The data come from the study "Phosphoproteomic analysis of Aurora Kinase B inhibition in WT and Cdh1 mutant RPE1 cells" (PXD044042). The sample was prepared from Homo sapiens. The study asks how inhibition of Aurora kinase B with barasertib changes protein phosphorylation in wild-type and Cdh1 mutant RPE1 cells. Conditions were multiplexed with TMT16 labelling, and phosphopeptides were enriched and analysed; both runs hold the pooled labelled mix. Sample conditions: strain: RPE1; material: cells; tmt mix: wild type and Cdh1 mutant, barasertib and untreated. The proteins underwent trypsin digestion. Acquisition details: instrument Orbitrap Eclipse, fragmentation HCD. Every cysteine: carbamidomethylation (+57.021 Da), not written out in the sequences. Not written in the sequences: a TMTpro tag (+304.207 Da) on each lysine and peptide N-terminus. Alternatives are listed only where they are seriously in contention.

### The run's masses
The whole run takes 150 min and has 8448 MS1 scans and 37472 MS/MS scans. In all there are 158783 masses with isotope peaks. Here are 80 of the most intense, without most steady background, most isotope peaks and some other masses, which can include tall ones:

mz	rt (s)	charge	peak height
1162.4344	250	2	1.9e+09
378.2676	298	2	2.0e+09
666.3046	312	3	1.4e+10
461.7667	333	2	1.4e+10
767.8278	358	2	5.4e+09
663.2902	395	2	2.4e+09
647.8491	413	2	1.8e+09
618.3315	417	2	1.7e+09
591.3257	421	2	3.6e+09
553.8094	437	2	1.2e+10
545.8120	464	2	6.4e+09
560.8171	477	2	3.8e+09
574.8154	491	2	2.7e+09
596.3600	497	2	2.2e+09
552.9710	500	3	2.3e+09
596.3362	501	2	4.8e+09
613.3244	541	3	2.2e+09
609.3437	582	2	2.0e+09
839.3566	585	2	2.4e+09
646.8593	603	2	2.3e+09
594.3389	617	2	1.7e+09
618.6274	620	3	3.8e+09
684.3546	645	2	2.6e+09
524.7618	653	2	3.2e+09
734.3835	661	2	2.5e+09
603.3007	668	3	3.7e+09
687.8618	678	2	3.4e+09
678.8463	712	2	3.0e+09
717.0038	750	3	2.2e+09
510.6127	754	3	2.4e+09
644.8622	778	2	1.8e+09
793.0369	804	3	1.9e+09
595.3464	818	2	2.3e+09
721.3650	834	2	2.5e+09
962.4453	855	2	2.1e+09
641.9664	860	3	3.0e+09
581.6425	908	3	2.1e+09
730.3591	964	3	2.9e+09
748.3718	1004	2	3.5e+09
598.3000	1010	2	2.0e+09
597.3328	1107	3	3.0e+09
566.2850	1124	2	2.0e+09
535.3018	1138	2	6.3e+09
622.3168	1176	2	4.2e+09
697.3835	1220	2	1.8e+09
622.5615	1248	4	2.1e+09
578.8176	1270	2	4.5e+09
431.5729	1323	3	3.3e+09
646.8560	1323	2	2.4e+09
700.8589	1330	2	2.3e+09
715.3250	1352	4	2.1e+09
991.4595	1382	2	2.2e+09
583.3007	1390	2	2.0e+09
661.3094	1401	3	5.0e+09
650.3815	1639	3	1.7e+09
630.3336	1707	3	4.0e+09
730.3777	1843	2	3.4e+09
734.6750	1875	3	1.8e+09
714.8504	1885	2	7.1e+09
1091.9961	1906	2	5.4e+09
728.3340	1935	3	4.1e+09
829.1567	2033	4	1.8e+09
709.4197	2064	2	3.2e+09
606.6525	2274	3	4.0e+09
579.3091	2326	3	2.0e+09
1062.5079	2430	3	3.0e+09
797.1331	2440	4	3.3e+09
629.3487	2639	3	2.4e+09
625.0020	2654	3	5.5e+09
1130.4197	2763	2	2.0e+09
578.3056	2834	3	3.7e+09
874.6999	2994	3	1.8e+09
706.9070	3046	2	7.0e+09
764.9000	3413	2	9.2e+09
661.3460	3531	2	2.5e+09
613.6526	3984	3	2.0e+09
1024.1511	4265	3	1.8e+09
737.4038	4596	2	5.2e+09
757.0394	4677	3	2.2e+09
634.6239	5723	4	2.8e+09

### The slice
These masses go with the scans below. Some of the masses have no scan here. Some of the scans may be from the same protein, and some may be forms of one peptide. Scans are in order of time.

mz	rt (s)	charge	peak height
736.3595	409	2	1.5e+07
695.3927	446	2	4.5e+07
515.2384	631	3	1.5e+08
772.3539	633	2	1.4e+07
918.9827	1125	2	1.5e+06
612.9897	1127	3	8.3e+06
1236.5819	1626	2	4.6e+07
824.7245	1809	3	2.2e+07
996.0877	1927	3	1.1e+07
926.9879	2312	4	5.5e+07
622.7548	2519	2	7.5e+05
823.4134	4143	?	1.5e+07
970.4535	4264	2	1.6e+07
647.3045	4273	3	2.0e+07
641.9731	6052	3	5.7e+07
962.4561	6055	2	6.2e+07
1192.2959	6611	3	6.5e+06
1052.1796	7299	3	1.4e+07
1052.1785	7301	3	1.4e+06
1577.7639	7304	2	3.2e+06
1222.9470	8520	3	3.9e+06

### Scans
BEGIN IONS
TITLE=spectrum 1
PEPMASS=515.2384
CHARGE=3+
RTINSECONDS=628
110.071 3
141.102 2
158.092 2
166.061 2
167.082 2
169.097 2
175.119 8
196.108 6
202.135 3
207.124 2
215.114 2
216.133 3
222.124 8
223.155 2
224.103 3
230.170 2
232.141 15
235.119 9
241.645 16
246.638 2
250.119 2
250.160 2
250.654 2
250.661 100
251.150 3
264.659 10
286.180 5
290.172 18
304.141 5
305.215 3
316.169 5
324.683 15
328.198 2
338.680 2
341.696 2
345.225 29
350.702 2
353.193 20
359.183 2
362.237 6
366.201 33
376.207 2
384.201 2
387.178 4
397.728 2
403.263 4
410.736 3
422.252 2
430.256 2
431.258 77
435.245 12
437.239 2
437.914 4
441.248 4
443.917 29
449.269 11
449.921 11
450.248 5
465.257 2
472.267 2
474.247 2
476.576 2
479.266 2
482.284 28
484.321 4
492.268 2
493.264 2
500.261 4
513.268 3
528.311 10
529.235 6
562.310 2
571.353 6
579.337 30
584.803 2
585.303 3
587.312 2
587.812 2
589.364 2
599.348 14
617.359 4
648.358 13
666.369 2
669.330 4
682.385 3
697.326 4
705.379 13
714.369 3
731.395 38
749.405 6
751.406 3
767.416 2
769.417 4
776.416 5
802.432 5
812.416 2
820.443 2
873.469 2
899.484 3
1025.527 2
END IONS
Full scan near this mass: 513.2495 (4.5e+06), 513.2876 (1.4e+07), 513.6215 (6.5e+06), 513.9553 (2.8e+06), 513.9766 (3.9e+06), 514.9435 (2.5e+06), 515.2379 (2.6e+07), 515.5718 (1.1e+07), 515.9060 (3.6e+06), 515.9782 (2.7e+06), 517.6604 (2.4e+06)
Marked peaks:
110.07	imm(H)
158.09	y1-17
175.12	y1
215.11	y2-17
232.14	y2
241.65	y4^2
290.17	y5^2
305.22	whole tag
324.68	y6-98^2
328.20	y3-17
345.23	y3
362.24	b1
431.26	b2-98
465.26	y4-17
482.28	y4
528.31	b3-98
529.24	b2
562.31	y5-17
579.34	y5
599.35	b4-98
648.36	y6-98
669.33	a4
697.33	b4
749.41	y7-98
820.44	y8-98
Peptide call: GS(ph)PATS(ph)PHLGR
Confidence: confident, 98%
Close rivals: none close

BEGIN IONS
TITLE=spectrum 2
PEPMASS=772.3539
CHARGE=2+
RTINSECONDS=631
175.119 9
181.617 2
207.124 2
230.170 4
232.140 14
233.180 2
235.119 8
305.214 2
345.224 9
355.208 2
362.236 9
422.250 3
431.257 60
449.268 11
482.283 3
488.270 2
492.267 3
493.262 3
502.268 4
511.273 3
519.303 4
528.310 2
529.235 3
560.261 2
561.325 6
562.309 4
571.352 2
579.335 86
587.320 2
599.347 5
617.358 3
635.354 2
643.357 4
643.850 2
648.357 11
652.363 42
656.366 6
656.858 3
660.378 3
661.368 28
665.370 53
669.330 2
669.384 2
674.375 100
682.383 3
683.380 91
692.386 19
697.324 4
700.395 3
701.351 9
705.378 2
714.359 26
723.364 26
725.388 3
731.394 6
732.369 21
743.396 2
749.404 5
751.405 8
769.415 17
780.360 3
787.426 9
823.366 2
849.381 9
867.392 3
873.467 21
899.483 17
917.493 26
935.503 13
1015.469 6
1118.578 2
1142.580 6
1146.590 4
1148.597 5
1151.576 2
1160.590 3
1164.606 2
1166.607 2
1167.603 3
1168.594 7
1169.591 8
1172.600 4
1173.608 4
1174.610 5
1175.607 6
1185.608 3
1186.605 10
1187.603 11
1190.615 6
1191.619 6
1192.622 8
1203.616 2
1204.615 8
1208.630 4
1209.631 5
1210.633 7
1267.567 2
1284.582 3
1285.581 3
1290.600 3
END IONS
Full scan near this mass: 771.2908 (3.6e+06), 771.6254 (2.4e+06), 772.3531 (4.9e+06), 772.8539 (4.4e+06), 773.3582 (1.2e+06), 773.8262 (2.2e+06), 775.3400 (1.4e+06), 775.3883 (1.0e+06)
Same neutral mass as scan 1, in a different charge state and at about the same time. Shared peaks include that scan's b1, b2, b4, y1, y2, y3, y4 and y5.
Marked peaks:
175.12	y1
232.14	y2
305.21	whole tag
345.22	y3
362.24	b1
431.26	b2-98
482.28	y4
528.31	b3-98
529.24	b2
562.31	y5-17
579.34	y5
599.35	b4-98
648.36	y6-98
669.33	a4
697.32	b4
700.40	b5-98
723.36	prec-98^2
749.40	y7-98
780.36	b5-18
867.39	b6-98
917.49	y9-98
1015.47	y9
Peptide call: GS(ph)PATS(ph)PHLGR
Confidence: confident, 99%
Close rivals: none close

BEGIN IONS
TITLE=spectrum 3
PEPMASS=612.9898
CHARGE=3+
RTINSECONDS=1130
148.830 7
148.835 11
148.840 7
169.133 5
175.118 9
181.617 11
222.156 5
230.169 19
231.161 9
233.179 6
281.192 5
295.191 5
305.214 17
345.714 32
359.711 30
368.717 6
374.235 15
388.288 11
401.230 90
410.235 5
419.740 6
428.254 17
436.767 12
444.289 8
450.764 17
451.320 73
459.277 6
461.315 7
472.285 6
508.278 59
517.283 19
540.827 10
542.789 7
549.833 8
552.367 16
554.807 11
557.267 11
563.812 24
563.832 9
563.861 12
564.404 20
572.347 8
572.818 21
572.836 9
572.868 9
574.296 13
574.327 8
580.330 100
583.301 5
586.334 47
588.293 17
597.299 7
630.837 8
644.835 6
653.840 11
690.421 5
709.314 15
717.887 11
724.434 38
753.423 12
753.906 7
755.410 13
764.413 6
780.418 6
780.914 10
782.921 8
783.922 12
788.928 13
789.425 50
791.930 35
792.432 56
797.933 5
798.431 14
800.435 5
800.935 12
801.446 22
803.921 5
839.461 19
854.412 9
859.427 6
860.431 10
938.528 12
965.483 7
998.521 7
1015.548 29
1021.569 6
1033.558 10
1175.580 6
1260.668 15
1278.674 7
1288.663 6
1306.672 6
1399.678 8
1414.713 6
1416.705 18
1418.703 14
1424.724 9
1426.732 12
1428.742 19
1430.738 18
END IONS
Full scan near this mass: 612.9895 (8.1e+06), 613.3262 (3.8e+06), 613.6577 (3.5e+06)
Marked peaks:
231.16	b1^2
295.19	b2^2
305.21	whole tag
359.71	b3^2
401.23	b4-98^2
450.76	b5-98^2
451.32	y1
461.32	b1
508.28	b6-98^2
557.27	b6^2
564.40	y2
572.35	b2-17
580.33	prec-98^3
588.29	b7-98^2
644.84	b8-98^2
690.42	a3
724.43	y3
801.45	b4-98
839.46	y4
938.53	y5
1015.55	b6-98
1021.57	y6-98
1175.58	b7-98
1278.67	y8-98
1288.66	b8-98
Peptide call: RQET(ph)VDCLK
Confidence: confident, 99%
Close rivals: none close

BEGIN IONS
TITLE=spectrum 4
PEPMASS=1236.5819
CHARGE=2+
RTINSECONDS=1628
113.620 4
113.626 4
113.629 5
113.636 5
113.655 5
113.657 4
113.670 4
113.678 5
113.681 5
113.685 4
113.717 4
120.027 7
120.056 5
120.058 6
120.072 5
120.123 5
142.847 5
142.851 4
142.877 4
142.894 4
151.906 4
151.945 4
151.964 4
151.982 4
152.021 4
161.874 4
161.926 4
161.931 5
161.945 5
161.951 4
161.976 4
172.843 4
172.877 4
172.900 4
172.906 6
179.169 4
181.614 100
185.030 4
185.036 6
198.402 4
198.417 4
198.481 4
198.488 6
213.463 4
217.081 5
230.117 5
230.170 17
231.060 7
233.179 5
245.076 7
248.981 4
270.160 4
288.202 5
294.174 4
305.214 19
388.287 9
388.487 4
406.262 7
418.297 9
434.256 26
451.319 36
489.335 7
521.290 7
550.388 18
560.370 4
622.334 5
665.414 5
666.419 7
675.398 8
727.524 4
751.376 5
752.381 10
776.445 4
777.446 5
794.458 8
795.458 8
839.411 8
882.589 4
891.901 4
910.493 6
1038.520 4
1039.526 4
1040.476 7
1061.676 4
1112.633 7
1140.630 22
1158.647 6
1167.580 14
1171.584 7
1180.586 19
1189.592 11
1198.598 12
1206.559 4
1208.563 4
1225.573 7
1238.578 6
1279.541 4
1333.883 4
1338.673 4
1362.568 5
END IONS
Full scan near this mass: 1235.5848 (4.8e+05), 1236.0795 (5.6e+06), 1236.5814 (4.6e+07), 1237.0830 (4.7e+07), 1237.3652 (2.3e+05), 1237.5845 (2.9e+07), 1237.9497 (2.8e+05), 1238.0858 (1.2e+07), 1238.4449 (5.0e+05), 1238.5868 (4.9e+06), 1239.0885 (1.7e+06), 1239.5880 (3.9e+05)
Marked peaks:
305.21	whole tag
406.26	a1
434.26	b1
451.32	y1
521.29	b2
550.39	y2
622.33	b3
665.41	y3
751.38	b4
776.45	y4-18
794.46	y4
795.46	y4+i
1038.52	y6
1039.53	y6+i
Peptide call: ESTES(ph)SNTTIEDEDVK
Confidence: tentative, 55%
Close rivals: ESTESS(ph)NTTIEDEDVK - doubtful, 20%; ESTESSNT(ph)TIEDEDVK - doubtful, 10%; ESTESSNTT(ph)IEDEDVK - doubtful, 10%
The peaks do not settle the modification site.

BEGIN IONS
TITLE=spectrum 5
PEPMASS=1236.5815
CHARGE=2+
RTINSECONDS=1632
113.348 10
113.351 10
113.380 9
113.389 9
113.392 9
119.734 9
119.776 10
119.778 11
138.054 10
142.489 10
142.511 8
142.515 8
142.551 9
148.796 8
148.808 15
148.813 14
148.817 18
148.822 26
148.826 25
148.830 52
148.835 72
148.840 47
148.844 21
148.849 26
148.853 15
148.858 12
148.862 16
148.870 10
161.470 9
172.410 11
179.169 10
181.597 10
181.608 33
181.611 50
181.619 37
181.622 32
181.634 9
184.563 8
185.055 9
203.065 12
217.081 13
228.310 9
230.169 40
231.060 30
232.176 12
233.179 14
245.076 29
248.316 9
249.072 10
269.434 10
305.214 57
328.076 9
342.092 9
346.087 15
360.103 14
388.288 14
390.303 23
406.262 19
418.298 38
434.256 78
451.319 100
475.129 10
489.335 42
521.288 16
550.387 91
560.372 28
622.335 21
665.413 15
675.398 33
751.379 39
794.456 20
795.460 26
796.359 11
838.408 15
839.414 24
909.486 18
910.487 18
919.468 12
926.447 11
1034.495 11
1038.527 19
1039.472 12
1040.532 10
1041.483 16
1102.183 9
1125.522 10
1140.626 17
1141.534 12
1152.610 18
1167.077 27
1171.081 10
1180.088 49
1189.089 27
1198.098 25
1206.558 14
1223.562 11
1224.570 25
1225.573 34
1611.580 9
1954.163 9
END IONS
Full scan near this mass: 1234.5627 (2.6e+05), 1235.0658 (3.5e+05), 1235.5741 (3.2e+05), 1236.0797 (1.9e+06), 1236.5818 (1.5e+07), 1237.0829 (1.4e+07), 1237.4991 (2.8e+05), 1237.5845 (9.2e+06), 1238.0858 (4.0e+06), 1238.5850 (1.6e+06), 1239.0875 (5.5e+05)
Marked peaks:
305.21	whole tag
342.09	int(DED-18)
360.10	int(DED)
406.26	a1
434.26	b1
451.32	y1
521.29	b2
550.39	y2
622.34	b3
665.41	y3
751.38	b4
794.46	y4
838.41	b5
909.49	y5
910.49	y5+i
1038.53	y6
1223.56	b9-98
Peptide call: ESTESSNTT(ph)IEDEDVK
Confidence: tentative, 40%
Close rivals: ESTESSNT(ph)TIEDEDVK - doubtful, 35%; ESTESS(ph)NTTIEDEDVK - doubtful, 20%
The peaks do not settle the modification site.

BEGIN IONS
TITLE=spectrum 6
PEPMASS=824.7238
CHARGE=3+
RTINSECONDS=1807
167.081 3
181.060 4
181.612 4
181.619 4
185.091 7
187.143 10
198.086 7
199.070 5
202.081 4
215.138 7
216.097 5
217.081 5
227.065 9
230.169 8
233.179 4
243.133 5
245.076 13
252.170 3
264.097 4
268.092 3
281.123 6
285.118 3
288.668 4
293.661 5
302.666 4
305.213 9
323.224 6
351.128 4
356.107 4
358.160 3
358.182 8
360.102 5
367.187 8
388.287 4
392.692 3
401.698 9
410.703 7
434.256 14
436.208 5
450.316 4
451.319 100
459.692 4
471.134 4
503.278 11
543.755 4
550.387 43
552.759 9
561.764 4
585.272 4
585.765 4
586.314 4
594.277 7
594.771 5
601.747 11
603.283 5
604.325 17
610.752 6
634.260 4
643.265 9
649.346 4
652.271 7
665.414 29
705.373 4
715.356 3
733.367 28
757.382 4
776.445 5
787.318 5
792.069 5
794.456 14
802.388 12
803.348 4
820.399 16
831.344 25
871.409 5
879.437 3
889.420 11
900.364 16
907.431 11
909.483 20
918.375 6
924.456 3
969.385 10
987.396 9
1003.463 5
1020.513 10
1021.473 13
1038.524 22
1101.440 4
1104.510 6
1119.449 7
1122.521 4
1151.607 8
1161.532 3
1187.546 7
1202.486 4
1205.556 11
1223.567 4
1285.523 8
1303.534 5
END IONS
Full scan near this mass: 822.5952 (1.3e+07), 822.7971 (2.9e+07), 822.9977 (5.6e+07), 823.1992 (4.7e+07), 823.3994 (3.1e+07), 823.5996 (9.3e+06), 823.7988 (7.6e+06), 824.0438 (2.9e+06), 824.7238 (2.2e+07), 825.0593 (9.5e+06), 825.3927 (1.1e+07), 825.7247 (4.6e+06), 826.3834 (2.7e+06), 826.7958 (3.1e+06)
Marked peaks:
187.14	int(TI-28)
198.09	int(NT-18)
199.07	int(ES-18)
202.08	int(SN)
215.14	int(TI)
216.10	int(NT)
217.08	int(ES)
227.07	int(ED-18)
243.13	int(IE)
245.08	int(ED)
305.21	whole tag
358.16	int(IED)
360.10	int(DED)
434.26	b1
451.32	y1
503.28	b2-98
550.39	y2
604.33	b3-98
665.41	y3
733.37	b4-98
776.45	y4-18
792.07	prec-98^3
794.46	y4
803.35	a4
820.40	b5-98
831.34	b4
900.36	b5-18
907.43	b6-98
909.48	y5
918.38	b5
987.40	b6-18
1020.51	y6-18
1021.47	b7-98
1038.52	y6
1101.44	b7-18
1119.45	b7
1122.52	b8-98
1151.61	y7
1202.49	b8-18
1223.57	b9-98
1303.53	b9-18
Peptide call: ES(ph)TESSNTTIEDEDVK
Confidence: leaning, 80%
Close rivals: EST(ph)ESSNTTIEDEDVK - doubtful, 15%
The peaks do not settle the modification site.

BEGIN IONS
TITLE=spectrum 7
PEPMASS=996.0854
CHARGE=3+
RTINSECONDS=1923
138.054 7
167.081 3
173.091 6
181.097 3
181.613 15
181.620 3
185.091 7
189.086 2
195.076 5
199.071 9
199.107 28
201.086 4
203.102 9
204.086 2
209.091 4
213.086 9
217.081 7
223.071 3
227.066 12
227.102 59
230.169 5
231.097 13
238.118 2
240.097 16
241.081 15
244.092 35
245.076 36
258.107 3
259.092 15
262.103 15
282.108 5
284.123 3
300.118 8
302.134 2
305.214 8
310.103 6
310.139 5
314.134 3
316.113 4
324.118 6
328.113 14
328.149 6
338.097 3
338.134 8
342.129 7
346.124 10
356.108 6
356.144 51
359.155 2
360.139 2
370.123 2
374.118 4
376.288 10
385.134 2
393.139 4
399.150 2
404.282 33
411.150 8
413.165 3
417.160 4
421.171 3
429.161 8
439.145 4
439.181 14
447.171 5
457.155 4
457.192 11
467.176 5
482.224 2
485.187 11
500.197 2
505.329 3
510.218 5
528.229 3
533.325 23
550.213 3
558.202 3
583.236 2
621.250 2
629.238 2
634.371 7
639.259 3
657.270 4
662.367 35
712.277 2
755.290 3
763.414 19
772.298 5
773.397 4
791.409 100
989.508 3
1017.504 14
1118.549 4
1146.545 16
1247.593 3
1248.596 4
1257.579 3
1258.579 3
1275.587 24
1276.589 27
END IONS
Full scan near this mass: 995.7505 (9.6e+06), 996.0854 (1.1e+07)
Marked peaks: none
Peptide call: none found

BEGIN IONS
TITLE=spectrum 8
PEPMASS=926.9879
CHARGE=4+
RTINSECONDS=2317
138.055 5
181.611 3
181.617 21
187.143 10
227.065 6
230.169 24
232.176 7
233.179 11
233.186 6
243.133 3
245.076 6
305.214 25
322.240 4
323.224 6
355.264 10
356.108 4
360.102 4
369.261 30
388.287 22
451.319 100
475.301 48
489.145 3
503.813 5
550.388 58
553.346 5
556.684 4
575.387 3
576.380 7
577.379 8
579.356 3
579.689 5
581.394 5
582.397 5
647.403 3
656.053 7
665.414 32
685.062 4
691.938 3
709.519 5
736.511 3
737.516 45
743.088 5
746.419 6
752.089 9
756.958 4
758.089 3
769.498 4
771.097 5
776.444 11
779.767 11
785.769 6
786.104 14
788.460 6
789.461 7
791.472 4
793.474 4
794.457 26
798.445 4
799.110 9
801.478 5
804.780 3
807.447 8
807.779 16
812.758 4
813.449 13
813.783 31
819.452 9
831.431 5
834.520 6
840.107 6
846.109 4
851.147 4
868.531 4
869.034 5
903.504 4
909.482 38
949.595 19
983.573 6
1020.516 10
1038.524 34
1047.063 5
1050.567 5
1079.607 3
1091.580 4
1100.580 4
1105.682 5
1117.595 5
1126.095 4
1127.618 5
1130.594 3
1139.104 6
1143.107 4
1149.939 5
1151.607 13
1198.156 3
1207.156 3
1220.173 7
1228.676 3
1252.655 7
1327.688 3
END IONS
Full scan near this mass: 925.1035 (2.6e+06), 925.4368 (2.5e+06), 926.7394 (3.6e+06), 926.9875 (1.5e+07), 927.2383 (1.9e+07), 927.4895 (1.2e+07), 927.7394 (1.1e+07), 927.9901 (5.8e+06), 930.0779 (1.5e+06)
Marked peaks:
227.07	int(ED-18)
243.13	int(IE)
245.08	int(ED)
305.21	whole tag
360.10	int(DED)
369.26	b1^2
451.32	y1
475.30	b3^2
489.15	int(EDED)
503.81	b4^2
550.39	y2
553.35	b5^2
647.40	y3-18
665.41	y3
709.52	a1
737.52	b1
769.50	b6^2
776.44	y4-18
794.46	y4
801.48	int(PDGVK)
868.53	b8-98^2
869.03	b8-98^2+i
909.48	y5
949.60	b3
983.57	b10-98^2
1020.52	y6-18
1038.52	y6
1105.68	b5
1127.62	b13-98^2
1151.61	y7
1228.68	b15-98^2
1252.66	y8
Peptide call: KPDGVKES(ph)TESSNTTIEDEDVK
Confidence: fairly confident, 90%
Close rivals: KPDGVKEST(ph)ESSNTTIEDEDVK - doubtful, 5%
The peaks do not settle the modification site.

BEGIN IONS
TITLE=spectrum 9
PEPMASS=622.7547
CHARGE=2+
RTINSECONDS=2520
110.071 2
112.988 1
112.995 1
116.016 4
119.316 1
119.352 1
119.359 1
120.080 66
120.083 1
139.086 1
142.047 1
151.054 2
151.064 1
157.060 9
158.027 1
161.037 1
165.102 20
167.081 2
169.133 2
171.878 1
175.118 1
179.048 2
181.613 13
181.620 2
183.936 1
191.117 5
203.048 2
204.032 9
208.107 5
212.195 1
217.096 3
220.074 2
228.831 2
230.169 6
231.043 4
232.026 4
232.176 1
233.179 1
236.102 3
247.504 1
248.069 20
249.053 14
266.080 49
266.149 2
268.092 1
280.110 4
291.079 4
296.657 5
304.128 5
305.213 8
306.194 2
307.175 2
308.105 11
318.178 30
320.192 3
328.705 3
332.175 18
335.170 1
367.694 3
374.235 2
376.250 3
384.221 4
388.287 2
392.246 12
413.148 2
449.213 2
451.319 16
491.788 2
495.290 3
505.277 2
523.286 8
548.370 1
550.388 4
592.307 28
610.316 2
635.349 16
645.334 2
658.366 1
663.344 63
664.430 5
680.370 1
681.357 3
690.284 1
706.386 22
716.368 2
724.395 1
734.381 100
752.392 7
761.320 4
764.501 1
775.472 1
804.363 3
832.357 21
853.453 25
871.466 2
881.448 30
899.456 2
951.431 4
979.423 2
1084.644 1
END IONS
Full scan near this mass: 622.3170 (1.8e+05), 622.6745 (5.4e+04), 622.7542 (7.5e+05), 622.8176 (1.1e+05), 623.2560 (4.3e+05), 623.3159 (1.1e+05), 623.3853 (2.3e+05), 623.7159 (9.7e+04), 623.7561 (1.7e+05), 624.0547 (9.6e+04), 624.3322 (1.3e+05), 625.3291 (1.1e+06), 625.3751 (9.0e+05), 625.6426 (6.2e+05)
Marked peaks:
120.08	imm(F)
248.07	y2-18
266.08	y2
280.11	int(FC-28)
305.21	whole tag
308.11	int(FC)
392.25	b1
413.15	y3
495.29	a2
505.28	b2-18
523.29	b2
592.31	b3-98
663.34	b4-98
690.28	b3
734.38	b5-98
761.32	b4
804.36	a5
832.36	b5
881.45	b6-98
951.43	a6
979.42	b6
Peptide call: SMS(ph)AAFCS
Confidence: confident, 99%
Close rivals: none close

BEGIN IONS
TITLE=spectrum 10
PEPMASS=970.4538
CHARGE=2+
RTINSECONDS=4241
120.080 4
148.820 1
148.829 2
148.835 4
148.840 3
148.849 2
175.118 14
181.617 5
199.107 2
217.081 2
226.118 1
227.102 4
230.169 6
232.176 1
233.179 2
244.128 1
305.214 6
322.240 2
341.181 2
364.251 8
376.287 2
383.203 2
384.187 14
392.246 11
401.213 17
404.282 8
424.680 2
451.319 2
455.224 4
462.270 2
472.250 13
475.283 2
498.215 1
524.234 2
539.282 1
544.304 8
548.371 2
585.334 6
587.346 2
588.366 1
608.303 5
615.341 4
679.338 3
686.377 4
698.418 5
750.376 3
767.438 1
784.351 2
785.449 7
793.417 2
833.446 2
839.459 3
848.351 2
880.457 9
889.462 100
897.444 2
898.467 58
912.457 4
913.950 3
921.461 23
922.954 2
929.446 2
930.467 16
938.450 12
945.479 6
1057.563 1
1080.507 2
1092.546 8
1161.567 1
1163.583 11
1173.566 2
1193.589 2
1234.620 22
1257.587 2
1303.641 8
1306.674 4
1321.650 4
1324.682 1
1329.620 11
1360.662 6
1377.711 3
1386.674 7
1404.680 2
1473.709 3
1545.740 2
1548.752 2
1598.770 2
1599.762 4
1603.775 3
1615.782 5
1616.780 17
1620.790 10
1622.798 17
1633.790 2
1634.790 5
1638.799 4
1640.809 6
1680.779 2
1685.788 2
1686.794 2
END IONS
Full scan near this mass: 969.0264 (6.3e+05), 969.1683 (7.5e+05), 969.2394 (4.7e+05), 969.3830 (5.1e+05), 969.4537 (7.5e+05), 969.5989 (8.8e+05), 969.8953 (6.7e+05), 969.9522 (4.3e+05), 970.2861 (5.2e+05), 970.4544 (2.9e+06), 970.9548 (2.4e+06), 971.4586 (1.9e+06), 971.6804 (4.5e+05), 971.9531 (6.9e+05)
Marked peaks:
120.08	imm(F)
175.12	y1
305.21	whole tag
364.25	a1
383.20	y3-18
384.19	y3-17
392.25	b1
401.21	y3
455.22	y4-17
472.25	y4
475.28	b2-64
539.28	b2
585.33	y5
608.30	b3-98
679.34	b4-98
698.42	y6
750.38	b5-98
767.44	y7-18
784.35	b5-64
785.45	y7
848.35	b5
897.44	b6-98
921.46	prec-98^2
938.45	prec-64^2
945.48	y8
1092.55	y9
1163.58	y10
1234.62	y11
1257.59	b9-98
1303.64	y12-98
Peptide call: SM(ox)S(ph)AAFCSLLAPER
Confidence: confident, 99%
Close rivals: none close

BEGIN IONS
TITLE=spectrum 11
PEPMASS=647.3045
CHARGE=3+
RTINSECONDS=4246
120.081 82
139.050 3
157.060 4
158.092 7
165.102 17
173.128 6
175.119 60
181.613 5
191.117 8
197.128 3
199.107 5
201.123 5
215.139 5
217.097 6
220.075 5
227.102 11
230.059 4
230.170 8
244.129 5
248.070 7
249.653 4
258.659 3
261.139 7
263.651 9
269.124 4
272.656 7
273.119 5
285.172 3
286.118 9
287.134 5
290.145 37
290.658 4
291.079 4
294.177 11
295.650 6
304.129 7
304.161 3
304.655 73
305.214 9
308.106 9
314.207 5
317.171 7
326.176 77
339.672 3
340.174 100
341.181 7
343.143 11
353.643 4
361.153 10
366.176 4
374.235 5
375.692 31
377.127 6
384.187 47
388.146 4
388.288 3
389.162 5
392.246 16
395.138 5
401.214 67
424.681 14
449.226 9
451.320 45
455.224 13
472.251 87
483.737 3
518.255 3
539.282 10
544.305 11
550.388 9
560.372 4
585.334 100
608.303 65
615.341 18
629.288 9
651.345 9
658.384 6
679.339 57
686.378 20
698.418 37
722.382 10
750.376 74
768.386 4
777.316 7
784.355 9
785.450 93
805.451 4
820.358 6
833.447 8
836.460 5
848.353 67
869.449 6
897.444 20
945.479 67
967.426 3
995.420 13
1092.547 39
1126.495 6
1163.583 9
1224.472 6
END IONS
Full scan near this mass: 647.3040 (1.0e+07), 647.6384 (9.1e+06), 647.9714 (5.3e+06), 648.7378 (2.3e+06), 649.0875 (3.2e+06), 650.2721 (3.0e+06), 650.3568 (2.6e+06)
The same neutral mass as scan 10, at another charge and at about the same time. The peaks in common include that scan's y3, y4, y5, y6, y7, y8, y9 and y10.
Marked peaks:
120.08	imm(F)
158.09	y1-17
173.13	int(SL-28)
175.12	y1
199.11	int(PE-28)
201.12	int(SL)
220.08	int(CS-28)
227.10	int(PE)
230.06	int(CS-18)
248.07	int(CS)
287.13	y2-17
304.16	y2
305.21	whole tag
308.11	int(FC)
314.21	int(SLL)
343.14	int(CSL-18)
361.15	int(CSL)
377.13	int(FCS-18)
384.19	y3-17
392.25	b1
395.14	int(FCS)
401.21	y3
455.22	y4-17
472.25	y4
539.28	b2
585.33	y5
608.30	b3-98
679.34	b4-98
698.42	y6
750.38	b5-98
777.32	b4
784.36	b5-64
785.45	y7
820.36	a5
848.35	b5
897.44	b6-98
945.48	y8
967.43	a6
995.42	b6
1092.55	y9
1163.58	y10
1224.47	b8-18
Peptide call: SM(ox)S(ph)AAFCSLLAPER
Confidence: fairly confident, 90%
Close rivals: S(ph)M(ox)SAAFCSLLAPER - doubtful, 5%
The peaks do not settle the modification site.

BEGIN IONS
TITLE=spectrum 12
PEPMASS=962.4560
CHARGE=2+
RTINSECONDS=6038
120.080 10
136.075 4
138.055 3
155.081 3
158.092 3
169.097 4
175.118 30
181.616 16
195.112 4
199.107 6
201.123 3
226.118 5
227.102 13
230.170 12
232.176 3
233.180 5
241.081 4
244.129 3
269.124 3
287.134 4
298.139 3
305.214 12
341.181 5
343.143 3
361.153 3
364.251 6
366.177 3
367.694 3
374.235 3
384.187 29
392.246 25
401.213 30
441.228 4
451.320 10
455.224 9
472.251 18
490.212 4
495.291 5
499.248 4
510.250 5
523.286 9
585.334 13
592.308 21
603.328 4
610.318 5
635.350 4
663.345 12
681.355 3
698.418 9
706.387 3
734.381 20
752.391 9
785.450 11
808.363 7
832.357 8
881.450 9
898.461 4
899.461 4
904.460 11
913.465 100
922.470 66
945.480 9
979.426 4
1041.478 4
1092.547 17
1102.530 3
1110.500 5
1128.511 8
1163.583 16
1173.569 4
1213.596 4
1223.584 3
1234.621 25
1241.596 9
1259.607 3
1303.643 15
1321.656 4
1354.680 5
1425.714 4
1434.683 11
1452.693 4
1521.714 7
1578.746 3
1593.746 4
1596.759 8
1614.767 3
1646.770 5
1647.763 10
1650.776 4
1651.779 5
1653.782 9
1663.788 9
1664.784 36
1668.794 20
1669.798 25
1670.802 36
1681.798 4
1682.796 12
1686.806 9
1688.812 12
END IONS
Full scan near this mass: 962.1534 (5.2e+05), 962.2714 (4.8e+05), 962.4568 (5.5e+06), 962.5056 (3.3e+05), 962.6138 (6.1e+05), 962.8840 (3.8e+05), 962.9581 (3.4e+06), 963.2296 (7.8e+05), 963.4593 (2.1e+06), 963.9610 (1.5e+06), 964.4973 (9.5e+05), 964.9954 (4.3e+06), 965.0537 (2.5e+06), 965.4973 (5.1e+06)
Relative to scan 11, the neutral mass is about 15.99 Da lighter. Shared peaks include scan 11's y3, y4, y5, y6, y7, y8, y9 and y10. Shifted by that mass: scan 11's b2 to 523.29, b5 to 832.36, b6 to 979.43.
Marked peaks:
120.08	imm(F)
158.09	y1-17
169.10	int(AP)
175.12	y1
199.11	int(PE-28)
201.12	int(SL)
227.10	int(PE)
287.13	y2-17
298.14	int(APE)
305.21	whole tag
343.14	int(CSL-18)
361.15	int(CSL)
364.25	a1
384.19	y3-17
392.25	b1
401.21	y3
455.22	y4-17
472.25	y4
495.29	a2
523.29	b2
585.33	y5
592.31	b3-98
663.35	b4-98
698.42	y6
734.38	b5-98
785.45	y7
832.36	b5
881.45	b6-98
913.47	prec-98^2
945.48	y8
979.43	b6
1041.48	b7-98
1092.55	y9
1128.51	b8-98
1163.58	y10
1234.62	y11
1241.60	b9-98
1303.64	y12-98
1354.68	b10-98
1425.71	b11-98
1434.68	y13-98
Peptide call: SMS(ph)AAFCSLLAPER
Confidence: confident, 98%
Close rivals: none close

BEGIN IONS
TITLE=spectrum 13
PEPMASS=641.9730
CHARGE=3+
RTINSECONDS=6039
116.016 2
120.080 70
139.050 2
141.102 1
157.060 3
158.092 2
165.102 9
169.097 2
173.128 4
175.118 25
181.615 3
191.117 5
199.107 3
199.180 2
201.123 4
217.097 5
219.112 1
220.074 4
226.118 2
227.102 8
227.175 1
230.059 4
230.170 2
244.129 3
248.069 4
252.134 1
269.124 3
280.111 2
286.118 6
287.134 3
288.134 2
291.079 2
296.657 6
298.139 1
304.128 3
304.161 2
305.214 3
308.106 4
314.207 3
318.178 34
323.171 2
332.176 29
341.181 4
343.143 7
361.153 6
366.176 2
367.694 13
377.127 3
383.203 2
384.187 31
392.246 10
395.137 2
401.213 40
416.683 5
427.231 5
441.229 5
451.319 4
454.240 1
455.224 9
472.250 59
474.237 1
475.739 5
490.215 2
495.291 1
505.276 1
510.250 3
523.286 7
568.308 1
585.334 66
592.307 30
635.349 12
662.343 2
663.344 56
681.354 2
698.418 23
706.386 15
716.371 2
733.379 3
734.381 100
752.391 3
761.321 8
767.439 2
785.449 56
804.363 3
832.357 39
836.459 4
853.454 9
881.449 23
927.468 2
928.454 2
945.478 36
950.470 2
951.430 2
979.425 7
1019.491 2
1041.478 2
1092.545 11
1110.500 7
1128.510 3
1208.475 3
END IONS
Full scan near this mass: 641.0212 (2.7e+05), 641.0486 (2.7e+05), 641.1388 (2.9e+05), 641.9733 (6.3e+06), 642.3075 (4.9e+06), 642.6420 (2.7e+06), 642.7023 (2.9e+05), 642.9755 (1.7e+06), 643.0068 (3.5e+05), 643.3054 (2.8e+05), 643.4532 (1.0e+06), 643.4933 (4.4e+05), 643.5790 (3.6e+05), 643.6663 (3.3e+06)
Same neutral mass as scan 12, at another charge and at about the same time. The peaks in common include scan 12's y1, y3, y4, y5, y6, y7, y8 and y9.
Marked peaks:
120.08	imm(F)
141.10	int(AP-28)
158.09	y1-17
169.10	int(AP)
173.13	int(SL-28)
175.12	y1
191.12	int(AF-28)
199.11	int(PE-28)
199.18	int(LL-28)
201.12	int(SL)
219.11	int(AF)
220.07	int(CS-28)
227.10	int(PE)
227.18	int(LL)
230.06	int(CS-18)
248.07	int(CS)
280.11	int(FC-28)
287.13	y2-17
298.14	int(APE)
304.16	y2
305.21	whole tag
308.11	int(FC)
314.21	int(SLL)
343.14	int(CSL-18)
361.15	int(CSL)
377.13	int(FCS-18)
383.20	y3-18
384.19	y3-17
392.25	b1
395.14	int(FCS)
401.21	y3
454.24	y4-18
455.22	y4-17
472.25	y4
474.24	int(CSLL)
495.29	a2
505.28	b2-18
523.29	b2
568.31	y5-17
585.33	y5
592.31	b3-98
663.34	b4-98
698.42	y6
734.38	b5-98
761.32	b4
767.44	y7-18
785.45	y7
804.36	a5
832.36	b5
881.45	b6-98
927.47	y8-18
928.45	y8-17
945.48	y8
951.43	a6
979.43	b6
1041.48	b7-98
1092.55	y9
1128.51	b8-98
1208.48	b8-18
Peptide call: SMS(ph)AAFCSLLAPER
Confidence: confident, 99%
Close rivals: none close

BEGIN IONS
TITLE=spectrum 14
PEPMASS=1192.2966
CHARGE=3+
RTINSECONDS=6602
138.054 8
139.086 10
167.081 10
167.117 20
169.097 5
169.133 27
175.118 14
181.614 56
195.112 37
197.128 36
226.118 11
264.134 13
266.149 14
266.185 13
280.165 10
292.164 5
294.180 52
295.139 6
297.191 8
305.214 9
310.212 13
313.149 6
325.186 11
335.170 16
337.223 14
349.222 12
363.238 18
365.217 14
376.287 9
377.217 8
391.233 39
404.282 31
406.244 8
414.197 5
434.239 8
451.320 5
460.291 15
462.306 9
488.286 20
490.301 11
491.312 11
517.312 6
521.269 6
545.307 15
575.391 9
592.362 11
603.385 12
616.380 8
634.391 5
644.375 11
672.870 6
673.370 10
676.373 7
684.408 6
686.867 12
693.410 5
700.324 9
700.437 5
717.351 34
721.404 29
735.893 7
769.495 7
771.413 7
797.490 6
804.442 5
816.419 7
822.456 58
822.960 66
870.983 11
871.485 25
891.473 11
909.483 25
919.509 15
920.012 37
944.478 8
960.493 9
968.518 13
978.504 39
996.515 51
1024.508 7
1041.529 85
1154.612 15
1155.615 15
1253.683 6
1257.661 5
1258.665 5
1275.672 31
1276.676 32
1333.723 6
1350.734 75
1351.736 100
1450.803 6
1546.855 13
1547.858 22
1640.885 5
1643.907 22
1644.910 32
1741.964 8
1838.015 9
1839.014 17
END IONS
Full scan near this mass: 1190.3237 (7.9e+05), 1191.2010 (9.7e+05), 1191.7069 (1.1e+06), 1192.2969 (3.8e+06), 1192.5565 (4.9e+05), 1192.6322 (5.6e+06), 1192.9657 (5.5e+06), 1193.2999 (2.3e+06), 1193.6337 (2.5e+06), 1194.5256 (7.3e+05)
Marked peaks:
175.12	y1
226.12	int(PGA)
266.15	int(PPA)
292.16	int(PPP)
294.18	int(VPP)
295.14	int(PSQ-18)
305.21	whole tag
310.21	int(PVL)
313.15	int(PSQ)
325.19	int(PGAV)
365.22	int(PPAV)
376.29	a1
391.23	int(VPPP)
404.28	b1
414.20	int(PSQT)
488.29	int(PPPPV)
490.30	int(PPVPV)
491.31	b2
521.27	y10^2
592.36	b3
603.39	int(PPVPVL)
693.41	a4
700.32	y6-17
717.35	y6
721.40	b4
804.44	b5-18
816.42	y7
822.46	b5
870.98	y17^2
891.47	b6-18
909.48	b6
919.51	y18^2
944.48	y9
968.52	a7
978.50	b7-18
996.52	b7
1024.51	y10-17
1041.53	y10
1154.61	y11
1155.62	y11+i
1253.68	y12
1275.67	b10-98
1276.68	b10-98+i
1350.73	y13
1351.74	y13+i
1546.86	y15
1547.86	y15+i
1643.91	y16
1644.91	y16+i
1838.02	y18
1839.01	y18+i
Peptide call: VSTETSSPLS(ph)PPAVPPPPVPVLPGAVPSQTER
Confidence: confident, 98%
Close rivals: none close

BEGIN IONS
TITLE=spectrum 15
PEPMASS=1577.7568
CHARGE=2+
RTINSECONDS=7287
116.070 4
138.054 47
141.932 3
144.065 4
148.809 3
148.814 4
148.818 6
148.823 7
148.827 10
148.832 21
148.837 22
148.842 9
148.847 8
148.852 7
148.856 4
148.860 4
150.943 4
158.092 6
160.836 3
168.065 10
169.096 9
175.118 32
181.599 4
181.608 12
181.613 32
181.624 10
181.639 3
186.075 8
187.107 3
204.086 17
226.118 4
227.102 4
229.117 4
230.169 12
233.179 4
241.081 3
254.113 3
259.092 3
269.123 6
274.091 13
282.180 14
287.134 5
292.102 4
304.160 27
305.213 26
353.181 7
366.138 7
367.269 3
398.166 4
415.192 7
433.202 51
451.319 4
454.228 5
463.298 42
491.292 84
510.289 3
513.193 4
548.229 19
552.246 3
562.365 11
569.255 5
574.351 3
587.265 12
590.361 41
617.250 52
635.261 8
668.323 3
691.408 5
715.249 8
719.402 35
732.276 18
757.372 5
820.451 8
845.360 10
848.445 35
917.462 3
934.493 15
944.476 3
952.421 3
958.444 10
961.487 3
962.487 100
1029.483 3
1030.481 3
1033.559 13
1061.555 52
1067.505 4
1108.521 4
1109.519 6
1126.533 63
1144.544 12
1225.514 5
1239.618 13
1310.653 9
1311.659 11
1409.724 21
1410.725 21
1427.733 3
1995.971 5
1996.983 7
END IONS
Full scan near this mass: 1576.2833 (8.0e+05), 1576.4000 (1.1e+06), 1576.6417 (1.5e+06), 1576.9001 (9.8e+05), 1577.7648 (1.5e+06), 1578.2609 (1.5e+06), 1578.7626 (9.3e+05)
Marked peaks:
158.09	y1-17
169.10	int(PA)
175.12	y1
187.11	int(SV)
229.12	int(VE)
241.08	int(EE-18)
259.09	int(EE)
282.18	int(ALP)
287.13	y2-17
304.16	y2
305.21	whole tag
415.19	y3-18
433.20	y3
463.30	a1
491.29	b1
510.29	int(PALLD)
548.23	y4
562.37	a2
587.27	int(PSSVTD)
590.36	b2
617.25	y5-98
691.41	a3
719.40	b3
732.28	y6-98
820.45	a4
845.36	y7-98
848.45	b4
934.49	a5
944.48	b5-18
958.44	y8-98
962.49	b5
1029.48	y9-98
1030.48	y9-98+i
1033.56	a6
1061.56	b6
1126.53	y10-98
1239.62	y11-98
1310.65	y12-98
1311.66	y12-98+i
1409.72	y13-98
1410.73	y13-98+i
1995.97	y19-98
1996.98	y19-98+i
Peptide call: WVEENVPSSVTDVALPALLDS(ph)DEER
Confidence: confident, 99%
Close rivals: none close

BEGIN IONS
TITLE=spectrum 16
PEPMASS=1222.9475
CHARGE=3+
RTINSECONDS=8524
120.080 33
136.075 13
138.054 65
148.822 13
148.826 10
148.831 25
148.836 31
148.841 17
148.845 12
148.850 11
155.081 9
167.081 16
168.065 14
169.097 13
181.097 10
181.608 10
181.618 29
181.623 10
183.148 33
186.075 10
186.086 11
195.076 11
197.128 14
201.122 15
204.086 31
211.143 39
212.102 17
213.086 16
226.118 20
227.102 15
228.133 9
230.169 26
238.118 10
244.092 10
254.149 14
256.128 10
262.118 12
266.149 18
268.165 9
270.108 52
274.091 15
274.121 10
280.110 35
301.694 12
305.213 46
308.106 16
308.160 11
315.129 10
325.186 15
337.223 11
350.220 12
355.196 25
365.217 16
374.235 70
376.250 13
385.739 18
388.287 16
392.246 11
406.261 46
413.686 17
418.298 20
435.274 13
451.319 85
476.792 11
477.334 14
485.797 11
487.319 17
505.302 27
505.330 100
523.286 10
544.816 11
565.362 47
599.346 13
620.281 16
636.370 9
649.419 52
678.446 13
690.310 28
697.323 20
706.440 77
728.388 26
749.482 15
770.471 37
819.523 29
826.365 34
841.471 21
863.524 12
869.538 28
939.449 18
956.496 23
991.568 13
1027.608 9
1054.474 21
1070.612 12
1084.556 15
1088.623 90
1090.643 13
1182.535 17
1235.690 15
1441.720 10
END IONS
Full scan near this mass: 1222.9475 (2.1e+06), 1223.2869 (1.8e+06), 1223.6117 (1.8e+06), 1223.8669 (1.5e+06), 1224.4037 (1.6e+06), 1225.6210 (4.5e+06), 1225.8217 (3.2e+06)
Marked peaks:
120.08	imm(F)
238.12	int(GPT-18)
256.13	int(GPT)
268.17	int(LGP)
270.11	int(PGD)
305.21	whole tag
325.19	int(NPL)
451.32	y1
544.82	y8^2
599.35	b3-98
649.42	y3
697.32	b3
706.44	y4
728.39	b4-98
819.52	y5
826.37	b4
841.47	b5-98
939.45	b5
956.50	b6-98
991.57	y7
1054.47	b6
1070.61	y8-18
1084.56	b7-98
1088.62	y8
1182.54	b7
1235.69	y9
1441.72	b12-98
Peptide call: S(ph)PQELDQGTGAALCFFNPLFPGDLGPTK selected as M+1
Confidence: fairly confident, 90%
Close rivals: none close

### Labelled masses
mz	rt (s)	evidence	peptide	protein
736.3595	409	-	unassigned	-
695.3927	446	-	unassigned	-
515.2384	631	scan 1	GS(ph)PATS(ph)PHLGR	RIN1
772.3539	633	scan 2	GS(ph)PATS(ph)PHLGR	RIN1
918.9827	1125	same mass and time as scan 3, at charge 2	RQET(ph)VDCLK	CAMK2D (or a close relative)
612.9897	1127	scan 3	RQET(ph)VDCLK	CAMK2D (or a close relative)
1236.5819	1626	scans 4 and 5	ESTES(ph)SNTTIEDEDVK (site uncertain)	CAMK2D
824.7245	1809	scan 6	ES(ph)TESSNTTIEDEDVK (site uncertain)	CAMK2D
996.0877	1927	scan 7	unassigned	-
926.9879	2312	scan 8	KPDGVKES(ph)TESSNTTIEDEDVK (site uncertain)	CAMK2D
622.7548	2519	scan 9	SMS(ph)AAFCS	RIN1
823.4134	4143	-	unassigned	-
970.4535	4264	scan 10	SM(ox)S(ph)AAFCSLLAPER	RIN1
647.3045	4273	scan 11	SM(ox)S(ph)AAFCSLLAPER (site uncertain)	RIN1
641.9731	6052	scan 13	SMS(ph)AAFCSLLAPER	RIN1
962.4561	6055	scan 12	SMS(ph)AAFCSLLAPER	RIN1
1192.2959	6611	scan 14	VSTETSSPLS(ph)PPAVPPPPVPVLPGAVPSQTER	RIN1
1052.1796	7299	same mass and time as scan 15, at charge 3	WVEENVPSSVTDVALPALLDS(ph)DEER	TMEM87A
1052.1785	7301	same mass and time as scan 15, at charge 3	WVEENVPSSVTDVALPALLDS(ph)DEER	TMEM87A
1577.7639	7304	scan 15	WVEENVPSSVTDVALPALLDS(ph)DEER	TMEM87A
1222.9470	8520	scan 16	S(ph)PQELDQGTGAALCFFNPLFPGDLGPTK selected as M+1	RIN1

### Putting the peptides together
- Scans 1, 2, 9, 10, 11, 12, 13, 14 and 16: 5 peptides of Ras and Rab interactor 1 (RIN1, Q13671). These scans cover residues 210-237, 249-280, 332-342 and 349-362 of its 783 residues.
- Scans 3, 4, 5, 6 and 8: 3 peptides of Calcium/calmodulin-dependent protein kinase type II subunit delta (CAMK2D, Q13557). These scans cover residues 284-292 and 323-344 of its 499 residues. 1 of the peptides could also come from a close relative.